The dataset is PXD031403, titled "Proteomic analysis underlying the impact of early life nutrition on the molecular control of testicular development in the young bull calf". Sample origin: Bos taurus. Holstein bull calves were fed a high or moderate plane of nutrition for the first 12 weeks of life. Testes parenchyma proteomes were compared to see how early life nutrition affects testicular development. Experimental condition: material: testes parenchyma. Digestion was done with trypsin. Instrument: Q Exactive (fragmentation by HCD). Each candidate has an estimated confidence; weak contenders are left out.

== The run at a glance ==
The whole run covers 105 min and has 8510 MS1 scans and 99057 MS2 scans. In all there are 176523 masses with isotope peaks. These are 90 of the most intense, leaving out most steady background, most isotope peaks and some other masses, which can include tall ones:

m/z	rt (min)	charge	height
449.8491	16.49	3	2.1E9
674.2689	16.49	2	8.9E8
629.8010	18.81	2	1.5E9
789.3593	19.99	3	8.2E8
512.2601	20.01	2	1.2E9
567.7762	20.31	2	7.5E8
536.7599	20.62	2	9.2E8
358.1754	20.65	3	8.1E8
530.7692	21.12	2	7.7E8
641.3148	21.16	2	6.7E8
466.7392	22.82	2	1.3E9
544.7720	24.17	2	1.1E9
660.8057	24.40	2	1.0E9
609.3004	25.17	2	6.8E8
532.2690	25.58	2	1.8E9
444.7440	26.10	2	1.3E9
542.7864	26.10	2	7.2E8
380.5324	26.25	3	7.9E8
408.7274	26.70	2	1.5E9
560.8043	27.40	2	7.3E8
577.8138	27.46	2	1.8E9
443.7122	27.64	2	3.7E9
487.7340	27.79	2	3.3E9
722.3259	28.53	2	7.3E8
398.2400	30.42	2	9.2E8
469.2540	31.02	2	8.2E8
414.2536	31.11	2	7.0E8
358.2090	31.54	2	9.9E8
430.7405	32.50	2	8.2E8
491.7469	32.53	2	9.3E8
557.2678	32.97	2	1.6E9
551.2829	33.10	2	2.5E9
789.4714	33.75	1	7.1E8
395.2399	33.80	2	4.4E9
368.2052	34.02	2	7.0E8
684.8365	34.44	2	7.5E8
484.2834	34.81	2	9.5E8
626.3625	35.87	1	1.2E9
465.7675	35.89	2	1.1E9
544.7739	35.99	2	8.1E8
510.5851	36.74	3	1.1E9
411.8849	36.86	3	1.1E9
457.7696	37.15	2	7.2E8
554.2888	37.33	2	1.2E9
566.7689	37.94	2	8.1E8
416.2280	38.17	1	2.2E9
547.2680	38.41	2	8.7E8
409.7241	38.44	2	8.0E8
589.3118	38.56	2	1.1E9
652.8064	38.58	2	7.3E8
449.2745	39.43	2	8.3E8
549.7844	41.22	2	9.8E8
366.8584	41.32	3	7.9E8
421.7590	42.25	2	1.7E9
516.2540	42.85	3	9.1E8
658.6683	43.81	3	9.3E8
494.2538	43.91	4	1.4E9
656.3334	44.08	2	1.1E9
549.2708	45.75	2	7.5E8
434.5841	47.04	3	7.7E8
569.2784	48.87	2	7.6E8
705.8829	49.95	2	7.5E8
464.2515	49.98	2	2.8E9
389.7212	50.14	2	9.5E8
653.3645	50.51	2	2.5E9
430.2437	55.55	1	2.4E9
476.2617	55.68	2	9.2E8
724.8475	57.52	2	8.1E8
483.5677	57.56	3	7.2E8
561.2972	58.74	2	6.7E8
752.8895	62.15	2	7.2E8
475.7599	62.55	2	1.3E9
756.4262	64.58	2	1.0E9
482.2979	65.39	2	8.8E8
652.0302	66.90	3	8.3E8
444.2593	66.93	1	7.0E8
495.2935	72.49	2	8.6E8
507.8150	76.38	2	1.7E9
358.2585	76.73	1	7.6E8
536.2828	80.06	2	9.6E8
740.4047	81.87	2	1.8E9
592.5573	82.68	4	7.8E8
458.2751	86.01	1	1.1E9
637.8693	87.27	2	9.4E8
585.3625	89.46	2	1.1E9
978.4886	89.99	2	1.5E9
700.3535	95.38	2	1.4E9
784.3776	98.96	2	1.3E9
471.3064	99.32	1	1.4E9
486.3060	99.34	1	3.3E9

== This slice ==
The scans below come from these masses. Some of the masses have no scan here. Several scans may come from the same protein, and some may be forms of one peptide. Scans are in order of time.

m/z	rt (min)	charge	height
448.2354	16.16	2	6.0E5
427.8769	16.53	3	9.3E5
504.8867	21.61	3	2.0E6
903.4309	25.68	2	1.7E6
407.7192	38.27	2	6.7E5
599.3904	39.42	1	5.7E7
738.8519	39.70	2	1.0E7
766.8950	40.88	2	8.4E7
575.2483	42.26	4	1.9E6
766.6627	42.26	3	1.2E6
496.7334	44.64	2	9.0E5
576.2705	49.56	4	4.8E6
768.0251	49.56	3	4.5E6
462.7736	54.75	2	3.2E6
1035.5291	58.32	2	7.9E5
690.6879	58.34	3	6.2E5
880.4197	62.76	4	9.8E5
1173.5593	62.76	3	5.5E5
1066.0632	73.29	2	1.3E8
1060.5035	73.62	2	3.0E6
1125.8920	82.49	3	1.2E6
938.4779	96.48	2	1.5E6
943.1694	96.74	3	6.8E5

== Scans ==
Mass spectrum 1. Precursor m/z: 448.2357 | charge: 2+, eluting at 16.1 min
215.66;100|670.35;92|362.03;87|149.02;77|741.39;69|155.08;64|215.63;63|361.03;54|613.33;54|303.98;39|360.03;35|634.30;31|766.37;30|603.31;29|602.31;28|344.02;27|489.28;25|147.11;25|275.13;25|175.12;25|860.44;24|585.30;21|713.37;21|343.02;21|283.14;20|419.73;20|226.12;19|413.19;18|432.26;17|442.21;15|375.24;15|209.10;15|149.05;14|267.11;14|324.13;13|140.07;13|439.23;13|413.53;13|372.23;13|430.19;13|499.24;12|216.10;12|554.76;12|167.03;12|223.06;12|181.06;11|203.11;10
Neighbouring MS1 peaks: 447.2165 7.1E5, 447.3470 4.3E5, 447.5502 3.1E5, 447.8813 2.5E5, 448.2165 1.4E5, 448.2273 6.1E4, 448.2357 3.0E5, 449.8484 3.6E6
Proposed sequence: GPAGPSGPAGK
Est. probability: 99%
Peaks accounted for: y1 = 147.11; y4 = 372.23; y7 = 613.33; y8 = 670.35; y9 = 741.39; y10(2+) = 419.73; b2 = 155.08; b3 = 226.12; b4 = 283.14; y6-NH3 = 499.24; precursor-H2O(2+) = 439.23

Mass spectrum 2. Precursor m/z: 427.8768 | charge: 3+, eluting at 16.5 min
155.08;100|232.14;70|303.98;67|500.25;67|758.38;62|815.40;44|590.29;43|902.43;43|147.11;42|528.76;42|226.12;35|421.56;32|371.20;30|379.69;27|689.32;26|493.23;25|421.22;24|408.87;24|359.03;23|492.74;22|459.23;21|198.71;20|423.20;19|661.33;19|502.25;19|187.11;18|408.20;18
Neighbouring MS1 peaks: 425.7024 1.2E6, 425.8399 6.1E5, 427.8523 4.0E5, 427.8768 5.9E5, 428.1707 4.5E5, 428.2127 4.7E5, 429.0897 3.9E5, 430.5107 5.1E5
Against scan 1, the neutral mass is about 386.15 Da heavier. The peaks in common include scan 1's b2 and b3. Moved by the same mass: that scan's y4 to 758.38 (y7 here).
Proposed sequence: GPAGPSGPAGK[Carboxymethyl]DGR
Est. probability: 70%
Peaks accounted for: y2 = 232.14; y5 = 590.29; y6 = 661.33; y7 = 758.38; y7(2+) = 379.69; y8 = 815.40; y8(2+) = 408.20; y9 = 902.43; y10(2+) = 500.25; y11(2+) = 528.76; y13(3+) = 408.87; b2 = 155.08; b3 = 226.12; b11-H2O(2+) = 459.23

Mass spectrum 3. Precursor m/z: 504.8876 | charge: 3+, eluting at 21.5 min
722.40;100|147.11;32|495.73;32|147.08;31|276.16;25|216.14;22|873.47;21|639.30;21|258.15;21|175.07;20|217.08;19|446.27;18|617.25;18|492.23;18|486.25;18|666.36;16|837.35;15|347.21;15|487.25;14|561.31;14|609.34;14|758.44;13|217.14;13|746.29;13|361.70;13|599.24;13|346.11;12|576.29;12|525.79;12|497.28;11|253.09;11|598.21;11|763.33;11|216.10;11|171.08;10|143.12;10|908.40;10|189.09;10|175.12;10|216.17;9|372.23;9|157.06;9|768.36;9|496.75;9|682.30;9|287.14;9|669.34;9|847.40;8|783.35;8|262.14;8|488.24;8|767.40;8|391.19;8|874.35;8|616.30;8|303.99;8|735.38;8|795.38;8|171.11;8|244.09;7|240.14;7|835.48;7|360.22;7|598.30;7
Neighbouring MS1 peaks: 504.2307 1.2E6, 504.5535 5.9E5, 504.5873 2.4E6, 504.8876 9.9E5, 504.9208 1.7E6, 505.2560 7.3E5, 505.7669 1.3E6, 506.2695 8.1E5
Proposed sequence: ERTDDEQFTDEK
Est. probability: 99%
Peaks accounted for: y1 = 147.11; y2 = 276.16; y3 = 391.19; y4 = 492.23; y5 = 639.30; b5 = 617.25; b6 = 746.29; b7 = 874.35; y2-H2O = 258.15; b5-H2O = 599.24

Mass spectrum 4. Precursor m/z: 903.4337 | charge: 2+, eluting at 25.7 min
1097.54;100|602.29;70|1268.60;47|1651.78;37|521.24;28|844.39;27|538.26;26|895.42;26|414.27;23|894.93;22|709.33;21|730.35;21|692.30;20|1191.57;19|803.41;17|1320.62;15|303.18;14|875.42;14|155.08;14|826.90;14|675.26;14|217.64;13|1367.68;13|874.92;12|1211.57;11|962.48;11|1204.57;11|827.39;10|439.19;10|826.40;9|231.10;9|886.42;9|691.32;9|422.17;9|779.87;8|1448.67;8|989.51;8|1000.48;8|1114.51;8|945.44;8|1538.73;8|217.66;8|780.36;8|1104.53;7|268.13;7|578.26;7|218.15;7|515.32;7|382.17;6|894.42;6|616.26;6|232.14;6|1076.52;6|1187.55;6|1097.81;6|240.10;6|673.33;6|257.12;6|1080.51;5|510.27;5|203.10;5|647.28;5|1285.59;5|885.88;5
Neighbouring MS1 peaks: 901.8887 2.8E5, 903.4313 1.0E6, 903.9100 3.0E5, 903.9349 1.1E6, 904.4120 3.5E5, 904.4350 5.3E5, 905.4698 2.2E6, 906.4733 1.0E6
Proposed sequence: GPP[Oxidation]GNVGNPGVNGAP[Oxidation]GEAGR
Est. probability: 75%
Peaks accounted for: y2 = 232.14; y3 = 303.18; y6 = 602.29; y7 = 673.33; y8 = 730.35; y9 = 844.39; y11 = 1000.48; y12 = 1097.54; y13 = 1211.57; y14 = 1268.60; y15 = 1367.68; y17 = 1538.73; y18 = 1651.78; y18(2+) = 826.40; y19(2+) = 874.92; b2 = 155.08; b3 = 268.13; b5 = 439.19; b6 = 538.26; b8 = 709.33; b11 = 962.48; b12 = 1076.52; b14 = 1204.57; y12-NH3 = 1080.51; b5-NH3 = 422.17; b6-NH3 = 521.24; b7-NH3 = 578.26; b8-H2O = 691.32; b8-NH3 = 692.30; b11-NH3 = 945.44; b14-NH3 = 1187.55; a6 = 510.27; precursor-H2O(2+) = 894.42; precursor-NH3(2+) = 894.93; int PP[Oxidation]GN = 382.17; y18(2+) iso1 = 826.90; y19(2+) iso1 = 875.42

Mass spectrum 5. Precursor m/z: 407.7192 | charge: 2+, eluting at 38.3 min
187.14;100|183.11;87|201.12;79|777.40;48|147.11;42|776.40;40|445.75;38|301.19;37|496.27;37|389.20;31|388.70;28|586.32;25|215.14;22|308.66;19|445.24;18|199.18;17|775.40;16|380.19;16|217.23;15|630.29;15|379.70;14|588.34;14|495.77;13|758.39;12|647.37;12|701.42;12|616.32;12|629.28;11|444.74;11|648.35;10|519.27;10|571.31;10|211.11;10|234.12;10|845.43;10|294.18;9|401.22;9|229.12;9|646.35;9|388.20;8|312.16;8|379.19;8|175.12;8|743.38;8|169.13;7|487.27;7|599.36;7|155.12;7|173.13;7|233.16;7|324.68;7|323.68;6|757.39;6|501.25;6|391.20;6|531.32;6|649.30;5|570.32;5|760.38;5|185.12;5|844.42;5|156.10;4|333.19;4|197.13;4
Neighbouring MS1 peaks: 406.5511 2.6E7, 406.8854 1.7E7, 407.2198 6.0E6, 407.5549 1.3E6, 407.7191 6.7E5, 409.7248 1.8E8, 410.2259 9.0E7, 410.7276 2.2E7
Proposed sequence: DLGLDPGK
Est. probability: 85%
Peaks accounted for: y1 = 147.11; y3 = 301.19; y6 = 586.32; b2 = 229.12; b2-H2O = 211.11; a2 = 201.12

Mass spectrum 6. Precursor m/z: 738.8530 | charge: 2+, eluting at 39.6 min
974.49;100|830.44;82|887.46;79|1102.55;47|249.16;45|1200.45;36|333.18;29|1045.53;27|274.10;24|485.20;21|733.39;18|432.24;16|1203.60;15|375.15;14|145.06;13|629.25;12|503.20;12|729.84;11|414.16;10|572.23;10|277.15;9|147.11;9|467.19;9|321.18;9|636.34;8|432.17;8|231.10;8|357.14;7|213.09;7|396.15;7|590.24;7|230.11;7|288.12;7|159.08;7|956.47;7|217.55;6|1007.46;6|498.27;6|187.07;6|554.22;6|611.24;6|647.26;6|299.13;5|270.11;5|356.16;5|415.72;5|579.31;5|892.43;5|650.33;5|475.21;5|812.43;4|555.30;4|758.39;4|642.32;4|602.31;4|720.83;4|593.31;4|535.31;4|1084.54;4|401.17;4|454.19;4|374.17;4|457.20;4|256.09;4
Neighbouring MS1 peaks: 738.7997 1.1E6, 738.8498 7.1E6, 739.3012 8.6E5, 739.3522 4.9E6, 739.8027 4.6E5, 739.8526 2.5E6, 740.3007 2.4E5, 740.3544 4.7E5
Proposed sequence: SGETGASGPPGFVGEK
Est. probability: 99%
Peaks accounted for: y1 = 147.11; y3 = 333.18; y4 = 432.24; y5 = 579.31; y6 = 636.34; y7 = 733.39; y8 = 830.44; y8(2+) = 415.72; y9 = 887.46; y10 = 974.49; y11 = 1045.53; y12 = 1102.55; y13 = 1203.60; b2 = 145.06; b3 = 274.10; b4 = 375.15; b5 = 432.17; b6 = 503.20; b7 = 590.24; b8 = 647.26; y8-H2O = 812.43; y10-H2O = 956.47; y12-H2O = 1084.54; b3-H2O = 256.09; b4-H2O = 357.14; b5-H2O = 414.16; b6-H2O = 485.20; b7-H2O = 572.23; b8-H2O = 629.25; a6 = 475.21; precursor-H2O(2+) = 729.84; int TG = 159.08; int GE = 187.07; int ET-H2O = 213.09; int TGA = 230.11; int ET = 231.10; int GET-H2O = 270.11; int GET = 288.12; int PPGFV = 498.27

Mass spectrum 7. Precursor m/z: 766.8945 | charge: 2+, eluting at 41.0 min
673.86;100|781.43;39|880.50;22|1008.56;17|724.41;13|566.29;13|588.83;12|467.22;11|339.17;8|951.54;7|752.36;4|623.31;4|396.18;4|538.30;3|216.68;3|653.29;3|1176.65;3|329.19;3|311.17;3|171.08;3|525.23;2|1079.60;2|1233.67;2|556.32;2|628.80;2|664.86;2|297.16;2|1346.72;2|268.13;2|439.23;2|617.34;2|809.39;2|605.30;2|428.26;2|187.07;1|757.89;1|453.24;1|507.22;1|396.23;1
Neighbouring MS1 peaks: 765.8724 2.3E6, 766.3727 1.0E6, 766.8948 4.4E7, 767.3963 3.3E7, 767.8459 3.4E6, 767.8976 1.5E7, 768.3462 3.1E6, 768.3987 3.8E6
Proposed sequence: GEP[Oxidation]GPAGAVGPAGAVGPR
Est. probability: 90%
Peaks accounted for: y3 = 329.19; y4 = 428.26; y6 = 556.32; y8 = 724.41; y9 = 781.43; y10 = 880.50; y11 = 951.54; y12 = 1008.56; y13 = 1079.60; y14 = 1176.65; y14(2+) = 588.83; y15 = 1233.67; y15(2+) = 617.34; y16 = 1346.72; y16(2+) = 673.86; b2 = 187.07; b6 = 525.23; b8 = 653.29; b9 = 752.36; b10 = 809.39; b6-H2O = 507.22; precursor-H2O(2+) = 757.89; int P[Oxidation]G = 171.08; int P[Oxidation]GP = 268.13; int PAGA = 297.16; int P[Oxidation]GPA = 339.17; int PAGAVG = 453.24; int P[Oxidation]GPAGA = 467.22

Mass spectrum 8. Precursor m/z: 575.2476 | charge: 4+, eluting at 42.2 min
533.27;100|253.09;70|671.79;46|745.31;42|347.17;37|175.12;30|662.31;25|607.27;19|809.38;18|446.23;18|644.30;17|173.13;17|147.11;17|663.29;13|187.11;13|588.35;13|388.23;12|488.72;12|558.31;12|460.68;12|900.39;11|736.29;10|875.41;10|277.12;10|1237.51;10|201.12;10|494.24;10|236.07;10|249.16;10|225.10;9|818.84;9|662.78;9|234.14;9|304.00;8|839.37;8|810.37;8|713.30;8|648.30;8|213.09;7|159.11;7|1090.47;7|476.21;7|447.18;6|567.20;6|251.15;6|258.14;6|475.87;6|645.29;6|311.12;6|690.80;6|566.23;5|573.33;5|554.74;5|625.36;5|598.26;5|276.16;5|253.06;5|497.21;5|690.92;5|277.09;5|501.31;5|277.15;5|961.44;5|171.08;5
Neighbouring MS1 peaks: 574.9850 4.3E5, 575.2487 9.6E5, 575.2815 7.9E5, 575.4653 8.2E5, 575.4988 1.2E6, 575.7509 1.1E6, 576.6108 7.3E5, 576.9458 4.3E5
Proposed sequence: DHPDLQGHPTDEM[Oxidation]FESVGDR
Est. probability: 99%
Peaks accounted for: y1 = 175.12; y3 = 347.17; y4 = 446.23; y5 = 533.27; y6 = 662.31; y7 = 809.38; b2 = 253.09; b8 = 900.39; b11(2+) = 607.27; b12(2+) = 671.79; b13(2+) = 745.31; b13(3+) = 497.21; b14(2+) = 818.84; y6-H2O = 644.30; y6-NH3 = 645.29; y12-H2O(2+) = 690.80; b11-H2O(2+) = 598.26; b12-H2O(2+) = 662.78; b13-H2O(2+) = 736.29; a2 = 225.10; int SV-CO = 159.11; int SV = 187.11; int PD = 213.09; int EM[Oxidation] = 277.09; int FE = 277.12

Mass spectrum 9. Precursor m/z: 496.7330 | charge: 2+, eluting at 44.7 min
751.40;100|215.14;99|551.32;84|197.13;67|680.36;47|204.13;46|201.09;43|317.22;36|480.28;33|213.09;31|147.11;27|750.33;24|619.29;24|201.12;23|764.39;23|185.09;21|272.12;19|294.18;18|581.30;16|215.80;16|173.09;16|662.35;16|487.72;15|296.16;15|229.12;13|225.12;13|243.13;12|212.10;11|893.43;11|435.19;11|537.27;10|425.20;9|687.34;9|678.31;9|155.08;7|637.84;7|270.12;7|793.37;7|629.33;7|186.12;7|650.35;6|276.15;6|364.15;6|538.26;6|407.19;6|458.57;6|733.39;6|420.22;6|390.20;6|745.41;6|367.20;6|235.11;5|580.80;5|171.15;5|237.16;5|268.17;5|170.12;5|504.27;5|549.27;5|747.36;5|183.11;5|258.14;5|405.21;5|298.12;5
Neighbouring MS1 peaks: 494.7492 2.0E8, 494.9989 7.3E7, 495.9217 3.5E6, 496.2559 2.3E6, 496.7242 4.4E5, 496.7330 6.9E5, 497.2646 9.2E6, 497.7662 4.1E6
Proposed sequence: EIMDDLEK
Est. probability: 85%
Peaks accounted for: y1 = 147.11; y2 = 276.15; y4 = 504.27; y5 = 619.29; y6 = 750.33; b2 = 243.13; y2-H2O = 258.14; b2-H2O = 225.12; a2 = 215.14
Probably mixed in: VENLFNEK [z=2] - b2 = 229.12; y3 = 390.20; y4 = 537.27; y5 = 650.35; y6 = 764.39; y7 = 893.43

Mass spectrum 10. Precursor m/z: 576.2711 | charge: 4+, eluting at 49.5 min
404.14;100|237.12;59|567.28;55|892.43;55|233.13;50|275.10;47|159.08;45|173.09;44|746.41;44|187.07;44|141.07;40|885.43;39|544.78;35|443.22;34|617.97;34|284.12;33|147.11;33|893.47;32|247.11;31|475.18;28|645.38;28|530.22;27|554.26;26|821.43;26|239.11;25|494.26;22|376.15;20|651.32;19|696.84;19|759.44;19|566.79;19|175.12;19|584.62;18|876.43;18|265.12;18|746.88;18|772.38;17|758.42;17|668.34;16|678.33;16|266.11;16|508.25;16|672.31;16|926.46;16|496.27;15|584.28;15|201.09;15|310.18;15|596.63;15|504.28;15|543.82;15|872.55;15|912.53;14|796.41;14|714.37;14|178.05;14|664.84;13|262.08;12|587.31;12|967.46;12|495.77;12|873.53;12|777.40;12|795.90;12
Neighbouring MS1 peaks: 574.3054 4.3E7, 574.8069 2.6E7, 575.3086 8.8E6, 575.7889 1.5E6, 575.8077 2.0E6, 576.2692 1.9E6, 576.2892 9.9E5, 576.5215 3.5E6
Proposed sequence: GETYTC[Carbamidomethyl]VVGHEALPHM[Oxidation]VTER
Est. probability: 99%
Peaks accounted for: y1 = 175.12; y4 = 504.28; y5 = 651.32; y7 = 885.43; y7(2+) = 443.22; y12(2+) = 696.84; y14(2+) = 795.90; y15(3+) = 584.28; y16(3+) = 617.97; b2 = 187.07; y7-CH4SO = 821.43; y12-CH4SO(2+) = 664.84; a2 = 159.08; y15(3+) iso1 = 584.62; y14(2+) iso1 = 796.41

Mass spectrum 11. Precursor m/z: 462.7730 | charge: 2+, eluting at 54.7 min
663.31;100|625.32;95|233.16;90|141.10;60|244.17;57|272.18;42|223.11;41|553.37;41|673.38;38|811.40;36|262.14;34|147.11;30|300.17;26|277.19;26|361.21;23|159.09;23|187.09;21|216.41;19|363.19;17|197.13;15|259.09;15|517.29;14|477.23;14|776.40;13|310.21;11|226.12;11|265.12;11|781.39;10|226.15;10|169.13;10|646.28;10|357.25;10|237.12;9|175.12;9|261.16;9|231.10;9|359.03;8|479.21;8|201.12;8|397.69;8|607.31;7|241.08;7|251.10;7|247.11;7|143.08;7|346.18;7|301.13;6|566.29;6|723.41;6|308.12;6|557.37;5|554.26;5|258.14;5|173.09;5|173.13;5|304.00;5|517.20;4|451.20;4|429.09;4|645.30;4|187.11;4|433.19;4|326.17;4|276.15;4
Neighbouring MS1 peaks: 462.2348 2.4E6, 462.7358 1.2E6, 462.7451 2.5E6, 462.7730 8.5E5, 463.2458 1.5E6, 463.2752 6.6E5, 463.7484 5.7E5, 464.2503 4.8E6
Proposed sequence: EEIPVIPK
Est. probability: 99%
Peaks accounted for: y1 = 147.11; y2 = 244.17; y3 = 357.25; y5 = 553.37; y5(2+) = 277.19; b2 = 259.09; y2-H2O = 226.15; b2-H2O = 241.08; a2 = 231.10

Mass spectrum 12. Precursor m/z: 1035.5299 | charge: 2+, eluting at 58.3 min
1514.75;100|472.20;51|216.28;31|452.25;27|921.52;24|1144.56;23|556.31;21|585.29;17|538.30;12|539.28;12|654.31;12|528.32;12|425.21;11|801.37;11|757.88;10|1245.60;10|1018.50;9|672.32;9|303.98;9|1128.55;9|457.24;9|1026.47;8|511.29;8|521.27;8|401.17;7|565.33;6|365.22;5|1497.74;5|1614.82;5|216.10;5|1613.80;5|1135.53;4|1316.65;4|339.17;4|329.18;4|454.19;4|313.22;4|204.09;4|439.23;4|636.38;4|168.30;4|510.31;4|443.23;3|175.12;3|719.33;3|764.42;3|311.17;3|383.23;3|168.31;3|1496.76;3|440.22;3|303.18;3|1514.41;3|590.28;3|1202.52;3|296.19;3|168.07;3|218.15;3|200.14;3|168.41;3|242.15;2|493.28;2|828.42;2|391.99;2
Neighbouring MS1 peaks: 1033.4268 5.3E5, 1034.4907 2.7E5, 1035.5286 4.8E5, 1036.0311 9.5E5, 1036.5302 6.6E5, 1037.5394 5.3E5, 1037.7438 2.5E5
Proposed sequence: AGLSQVPTATPQSLETGEGAR
Est. probability: 99%
Peaks accounted for: y1 = 175.12; y3 = 303.18; y6 = 590.28; y7 = 719.33; y11 = 1144.56; y12 = 1245.60; y13 = 1316.65; y15 = 1514.75; y15(2+) = 757.88; y16 = 1613.80; b3 = 242.15; b4 = 329.18; b5 = 457.24; b6 = 556.31; b4-H2O = 311.17; b5-H2O = 439.23; b5-NH3 = 440.22; b6-H2O = 538.30; b6-NH3 = 539.28; a6 = 528.32; int SQ = 216.10

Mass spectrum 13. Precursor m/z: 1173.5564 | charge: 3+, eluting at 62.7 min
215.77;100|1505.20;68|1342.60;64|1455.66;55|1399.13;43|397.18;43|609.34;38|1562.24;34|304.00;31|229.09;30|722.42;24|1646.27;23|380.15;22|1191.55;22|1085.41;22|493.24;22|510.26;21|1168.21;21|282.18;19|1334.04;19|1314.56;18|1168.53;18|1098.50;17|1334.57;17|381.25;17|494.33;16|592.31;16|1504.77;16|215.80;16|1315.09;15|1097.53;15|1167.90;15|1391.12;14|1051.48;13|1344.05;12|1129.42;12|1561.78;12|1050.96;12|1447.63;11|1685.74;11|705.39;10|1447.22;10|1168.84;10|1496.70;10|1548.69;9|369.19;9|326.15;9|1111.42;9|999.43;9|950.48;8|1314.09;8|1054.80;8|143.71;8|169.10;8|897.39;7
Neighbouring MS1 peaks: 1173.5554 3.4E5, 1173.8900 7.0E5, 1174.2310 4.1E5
Proposed sequence: NNPAIVIIGNNGQIHYDHQNDGANQALSSC[Carbamidomethyl]QR
Est. probability: 90%
Peaks accounted for: y11 = 1191.55; y14 = 1548.69; y15 = 1685.74; y18(2+) = 1050.96; y23(2+) = 1314.09; y24(2+) = 1342.60; y25(2+) = 1399.13; y26(2+) = 1455.66; y27(2+) = 1505.20; y30(3+) = 1097.53; b2 = 229.09; b3 = 326.15; b4 = 397.18; b5 = 510.26; b6 = 609.34; b7 = 722.42; y19-H2O(2+) = 1098.50; y27-NH3(2+) = 1496.70; b4-NH3 = 380.15; b5-NH3 = 493.24; b6-NH3 = 592.31; b7-NH3 = 705.39; a4 = 369.19; precursor-NH3(3+) = 1167.90; int PA = 169.10; int PAI = 282.18; int PAIV = 381.25; int PAIVI = 494.33

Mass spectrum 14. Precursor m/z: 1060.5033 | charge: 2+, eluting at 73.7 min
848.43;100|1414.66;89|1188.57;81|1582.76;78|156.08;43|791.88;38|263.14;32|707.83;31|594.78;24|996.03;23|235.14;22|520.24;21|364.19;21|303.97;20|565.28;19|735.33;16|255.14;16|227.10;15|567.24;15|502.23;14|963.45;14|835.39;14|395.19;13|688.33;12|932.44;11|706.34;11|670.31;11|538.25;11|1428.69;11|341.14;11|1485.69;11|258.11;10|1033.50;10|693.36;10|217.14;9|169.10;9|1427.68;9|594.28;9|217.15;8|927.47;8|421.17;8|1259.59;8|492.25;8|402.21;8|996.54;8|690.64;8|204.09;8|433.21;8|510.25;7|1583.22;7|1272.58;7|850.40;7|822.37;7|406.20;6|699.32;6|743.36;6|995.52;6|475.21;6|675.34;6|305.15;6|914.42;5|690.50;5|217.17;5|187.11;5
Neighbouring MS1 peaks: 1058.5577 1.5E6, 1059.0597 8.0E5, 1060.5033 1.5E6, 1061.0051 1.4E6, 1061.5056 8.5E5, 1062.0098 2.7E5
Proposed sequence: YVTSSPAPEPQDPSVYFVH
Est. probability: 99%
Peaks accounted for: y1 = 156.08; y2 = 255.14; y3 = 402.21; y4 = 565.28; y7 = 848.43; y8 = 963.45; y10 = 1188.57; y10(2+) = 594.78; y12 = 1414.66; y12(2+) = 707.83; y13 = 1485.69; y13(2+) = 743.36; y14 = 1582.76; y14(2+) = 791.88; y15(2+) = 835.39; b2 = 263.14; b3 = 364.19; b5 = 538.25; b7 = 706.34; b9 = 932.44; b12 = 1272.58; y12-NH3(2+) = 699.32; b4-H2O = 433.21; b5-H2O = 520.24; b7-H2O = 688.33; b9-H2O = 914.42; a2 = 235.14; a5 = 510.25; int PA = 169.10; int SV = 187.11; int PE = 227.10; int PQD = 341.14; int PAPE = 395.19; int PAPEP = 492.25; int PEPQD = 567.24; int PSVYFV = 693.36

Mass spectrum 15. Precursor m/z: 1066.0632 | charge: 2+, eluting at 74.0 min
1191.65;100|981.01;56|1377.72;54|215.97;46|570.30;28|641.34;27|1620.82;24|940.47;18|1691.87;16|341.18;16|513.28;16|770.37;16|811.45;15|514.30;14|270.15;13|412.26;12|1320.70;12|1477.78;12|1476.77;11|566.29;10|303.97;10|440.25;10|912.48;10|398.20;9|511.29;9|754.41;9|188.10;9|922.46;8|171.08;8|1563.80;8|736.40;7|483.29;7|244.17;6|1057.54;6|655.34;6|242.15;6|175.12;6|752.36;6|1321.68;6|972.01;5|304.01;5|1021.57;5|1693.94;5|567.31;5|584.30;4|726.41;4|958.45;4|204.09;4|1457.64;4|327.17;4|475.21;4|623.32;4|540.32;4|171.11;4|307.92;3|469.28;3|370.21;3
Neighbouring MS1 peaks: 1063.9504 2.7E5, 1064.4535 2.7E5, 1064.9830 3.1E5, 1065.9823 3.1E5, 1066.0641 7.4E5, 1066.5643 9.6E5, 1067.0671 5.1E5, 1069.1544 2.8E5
Proposed sequence: GLP[Oxidation]GVAGSVGEP[Oxidation]GPLGIAGPP[Oxidation]GAR
Est. probability: 70%
Peaks accounted for: y1 = 175.12; y5 = 513.28; y6 = 570.30; y7 = 641.34; y9 = 811.45; y11 = 1021.57; y13 = 1191.65; y16 = 1476.77; y17 = 1563.80; y18 = 1620.82; y19 = 1691.87; y22(2+) = 981.01; b2 = 171.11; b4 = 341.18; b5 = 440.25; b6 = 511.29; b8 = 655.34; b9 = 754.41; b11 = 940.47; b15 = 1320.70; b16 = 1377.72; y22-H2O(2+) = 972.01; b9-H2O = 736.40; b11-H2O = 922.46; a5 = 412.26; a6 = 483.29; a9 = 726.41; a11 = 912.48; precursor-NH3(2+) = 1057.54; int P[Oxidation]G = 171.08; int GIA = 242.15; int P[Oxidation]GV = 270.15; int P[Oxidation]GVAG = 398.20; y16 iso1 = 1477.78

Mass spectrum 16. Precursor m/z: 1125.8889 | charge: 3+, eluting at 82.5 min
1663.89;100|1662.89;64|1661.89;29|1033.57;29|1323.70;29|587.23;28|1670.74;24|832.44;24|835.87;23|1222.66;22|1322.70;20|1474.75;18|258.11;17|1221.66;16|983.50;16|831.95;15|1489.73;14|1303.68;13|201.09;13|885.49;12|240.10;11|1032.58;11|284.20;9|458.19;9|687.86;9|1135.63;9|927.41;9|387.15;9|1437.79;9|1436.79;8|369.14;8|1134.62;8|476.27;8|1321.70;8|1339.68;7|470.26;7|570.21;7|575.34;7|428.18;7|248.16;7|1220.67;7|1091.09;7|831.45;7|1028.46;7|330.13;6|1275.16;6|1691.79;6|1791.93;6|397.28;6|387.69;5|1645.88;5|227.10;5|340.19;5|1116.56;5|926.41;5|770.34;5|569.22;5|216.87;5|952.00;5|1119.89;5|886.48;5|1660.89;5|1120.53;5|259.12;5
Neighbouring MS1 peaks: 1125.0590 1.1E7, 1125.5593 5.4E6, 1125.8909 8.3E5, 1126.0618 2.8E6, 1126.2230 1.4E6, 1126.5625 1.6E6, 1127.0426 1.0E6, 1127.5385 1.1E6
Proposed sequence: GPSGEP[Oxidation]GTAGPP[Oxidation]GTP[Oxidation]GPQGLLGAP[Oxidation]GFLGLP[Oxidation]GSRGER
Est. probability: 30%
Peaks accounted for: y7(2+) = 387.69; y13(2+) = 687.86; y22(2+) = 1091.09; y26(2+) = 1275.16; y27(2+) = 1303.68; y31(2+) = 1474.75; b5 = 428.18; b9 = 770.34; precursor-H2O(3+) = 1119.89

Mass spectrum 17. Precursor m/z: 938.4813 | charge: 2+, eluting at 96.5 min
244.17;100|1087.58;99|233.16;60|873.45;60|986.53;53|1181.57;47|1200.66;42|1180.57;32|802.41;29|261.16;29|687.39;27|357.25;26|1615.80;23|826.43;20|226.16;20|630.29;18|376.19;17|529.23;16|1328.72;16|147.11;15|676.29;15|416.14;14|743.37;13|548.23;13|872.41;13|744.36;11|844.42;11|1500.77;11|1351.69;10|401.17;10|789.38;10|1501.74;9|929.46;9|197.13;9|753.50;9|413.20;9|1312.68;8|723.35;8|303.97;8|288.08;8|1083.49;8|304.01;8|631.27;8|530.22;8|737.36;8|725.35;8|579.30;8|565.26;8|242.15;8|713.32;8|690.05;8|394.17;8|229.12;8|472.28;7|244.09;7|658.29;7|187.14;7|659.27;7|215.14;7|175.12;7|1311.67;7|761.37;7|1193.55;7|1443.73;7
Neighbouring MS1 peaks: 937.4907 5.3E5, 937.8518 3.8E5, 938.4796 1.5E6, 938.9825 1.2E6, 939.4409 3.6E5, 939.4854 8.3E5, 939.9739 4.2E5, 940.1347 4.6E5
Proposed sequence: FLDGDQLTLADC[Carbamidomethyl]GLLPK
Est. probability: 99%
Peaks accounted for: y1 = 147.11; y2 = 244.17; y3 = 357.25; y6 = 687.39; y7 = 802.41; y8 = 873.45; y9 = 986.53; y10 = 1087.58; y11 = 1200.66; y12 = 1328.72; y14 = 1500.77; y15 = 1615.80; b2 = 261.16; b3 = 376.19; b5 = 548.23; b6 = 676.29; b7 = 789.38; y2-H2O = 226.16; b5-H2O = 530.22; b6-NH3 = 659.27; b8-H2O = 872.41; a2 = 233.16; int LT-CO = 187.14; int LT-H2O = 197.13; int LT = 215.14; int LD = 229.12; int QL = 242.15; int DQ = 244.09; int DGD = 288.08; int LDGD = 401.17; int DGDQ = 416.14

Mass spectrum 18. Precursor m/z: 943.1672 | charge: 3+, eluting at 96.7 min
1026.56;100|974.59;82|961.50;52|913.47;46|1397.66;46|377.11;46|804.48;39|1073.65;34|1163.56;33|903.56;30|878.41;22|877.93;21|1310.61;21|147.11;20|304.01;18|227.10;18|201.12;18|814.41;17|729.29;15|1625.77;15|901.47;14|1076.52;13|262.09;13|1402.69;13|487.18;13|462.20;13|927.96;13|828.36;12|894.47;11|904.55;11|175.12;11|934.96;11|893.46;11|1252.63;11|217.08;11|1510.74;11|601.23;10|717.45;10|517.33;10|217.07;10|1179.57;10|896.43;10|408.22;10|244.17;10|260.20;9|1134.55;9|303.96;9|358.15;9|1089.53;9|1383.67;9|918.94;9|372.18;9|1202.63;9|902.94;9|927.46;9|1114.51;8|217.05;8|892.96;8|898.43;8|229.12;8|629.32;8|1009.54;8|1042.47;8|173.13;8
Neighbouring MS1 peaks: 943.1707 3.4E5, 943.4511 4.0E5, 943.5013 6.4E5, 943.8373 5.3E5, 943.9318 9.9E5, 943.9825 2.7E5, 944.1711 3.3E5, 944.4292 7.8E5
Proposed sequence: KGEQVNSAVLPEMENQVAVSSLSAVIK
Est. probability: 90%
Peaks accounted for: y1 = 147.11; y2 = 260.20; y5 = 517.33; y7 = 717.45; y8 = 804.48; y9 = 903.56; y10 = 974.59; y11 = 1073.65; y17(2+) = 901.47; b8 = 814.41; b9 = 913.47; b10 = 1026.56; b16(2+) = 877.93; b17(2+) = 927.46; y17-NH3(2+) = 892.96; b9-NH3 = 896.43; b10-NH3 = 1009.54; b17-NH3(2+) = 918.94; int SL-CO = 173.13; int SL = 201.12; int PE = 227.10; int PEM = 358.15; int PEME = 487.18; int PEMEN = 601.23; int PEMENQ = 729.29; y17-NH3(2+) iso1 = 893.46; b17(2+) iso1 = 927.96
Probably mixed in: TC[Carbamidomethyl]DISFSDPDDLLNFK [z=2] - b2 = 262.09; b3 = 377.11; y3 = 408.22; y8 = 961.50; y9 = 1076.52; y10 = 1163.56; y12 = 1397.66; y13 = 1510.74; y14 = 1625.77

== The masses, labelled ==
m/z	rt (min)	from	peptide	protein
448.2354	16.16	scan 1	GPAGPSGPAGK	COL1A2
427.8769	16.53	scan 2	GPAGPSGPAGK[Carboxymethyl]DGR (uncertain)	COL1A2, if the peptide is right
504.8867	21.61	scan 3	ERTDDEQFTDEK	CAB39L
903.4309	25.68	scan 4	GPP[Oxidation]GNVGNPGVNGAP[Oxidation]GEAGR (uncertain)	COL1A2, if the peptide is right
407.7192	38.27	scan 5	DLGLDPGK	MSH2
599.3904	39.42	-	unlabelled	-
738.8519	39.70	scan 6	SGETGASGPPGFVGEK	COL1A2
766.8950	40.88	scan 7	GEP[Oxidation]GPAGAVGPAGAVGPR	COL1A2
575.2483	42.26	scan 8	DHPDLQGHPTDEM[Oxidation]FESVGDR	LMAN1
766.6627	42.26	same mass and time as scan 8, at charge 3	DHPDLQGHPTDEM[Oxidation]FESVGDR	LMAN1
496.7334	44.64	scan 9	EIMDDLEK	MSH2
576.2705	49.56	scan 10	GETYTC[Carbamidomethyl]VVGHEALPHM[Oxidation]VTER	Ig mu chain C region (A0A3Q1M032)
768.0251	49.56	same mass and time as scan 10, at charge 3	GETYTC[Carbamidomethyl]VVGHEALPHM[Oxidation]VTER	Ig mu chain C region (A0A3Q1M032)
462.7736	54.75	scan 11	EEIPVIPK	CCDC86
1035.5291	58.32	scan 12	AGLSQVPTATPQSLETGEGAR	DPF3
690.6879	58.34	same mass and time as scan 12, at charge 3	AGLSQVPTATPQSLETGEGAR	DPF3
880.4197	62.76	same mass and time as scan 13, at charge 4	NNPAIVIIGNNGQIHYDHQNDGANQALSSC[Carbamidomethyl]QR	LMAN1
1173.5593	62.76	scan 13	NNPAIVIIGNNGQIHYDHQNDGANQALSSC[Carbamidomethyl]QR	LMAN1
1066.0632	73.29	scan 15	GLP[Oxidation]GVAGSVGEP[Oxidation]GPLGIAGPP[Oxidation]GAR (uncertain)	COL1A2, if the peptide is right
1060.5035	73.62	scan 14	YVTSSPAPEPQDPSVYFVH	Ig mu chain C region (A0A3Q1M032)
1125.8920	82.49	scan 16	GPSGEP[Oxidation]GTAGPP[Oxidation]GTP[Oxidation]GPQGLLGAP[Oxidation]GFLGLP[Oxidation]GSRGER (only a guess)	COL1A2, if the peptide is right
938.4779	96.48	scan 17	FLDGDQLTLADC[Carbamidomethyl]GLLPK	CLIC3
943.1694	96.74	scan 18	KGEQVNSAVLPEMENQVAVSSLSAVIK	MSH2

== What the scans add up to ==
- Scans 1, 6 and 7: 3 peptides of Collagen alpha-2(I) chain (COL1A2, P02465). These scans cover residues 829-844, 977-994 and 1052-1062 of its 1364 residues. Scans 2, 4, 15 and 16 may belong here too.
- Scans 5, 9 and 18: 3 peptides of DNA mismatch repair protein Msh2 (MSH2, Q3MHE4). These scans cover residues 249-275, 483-490 and 502-509 of its 934 residues.
- Scans 8 and 13: 2 peptides of Lectin, mannose binding 1 (LMAN1, F1ME46). These scans cover residues 219-250 and 368-387 of its 568 residues.
- Scans 10 and 14: 2 peptides of Ig mu chain C region (A0A3Q1M032). These scans cover residues 427-445 and 458-477 of its 503 residues.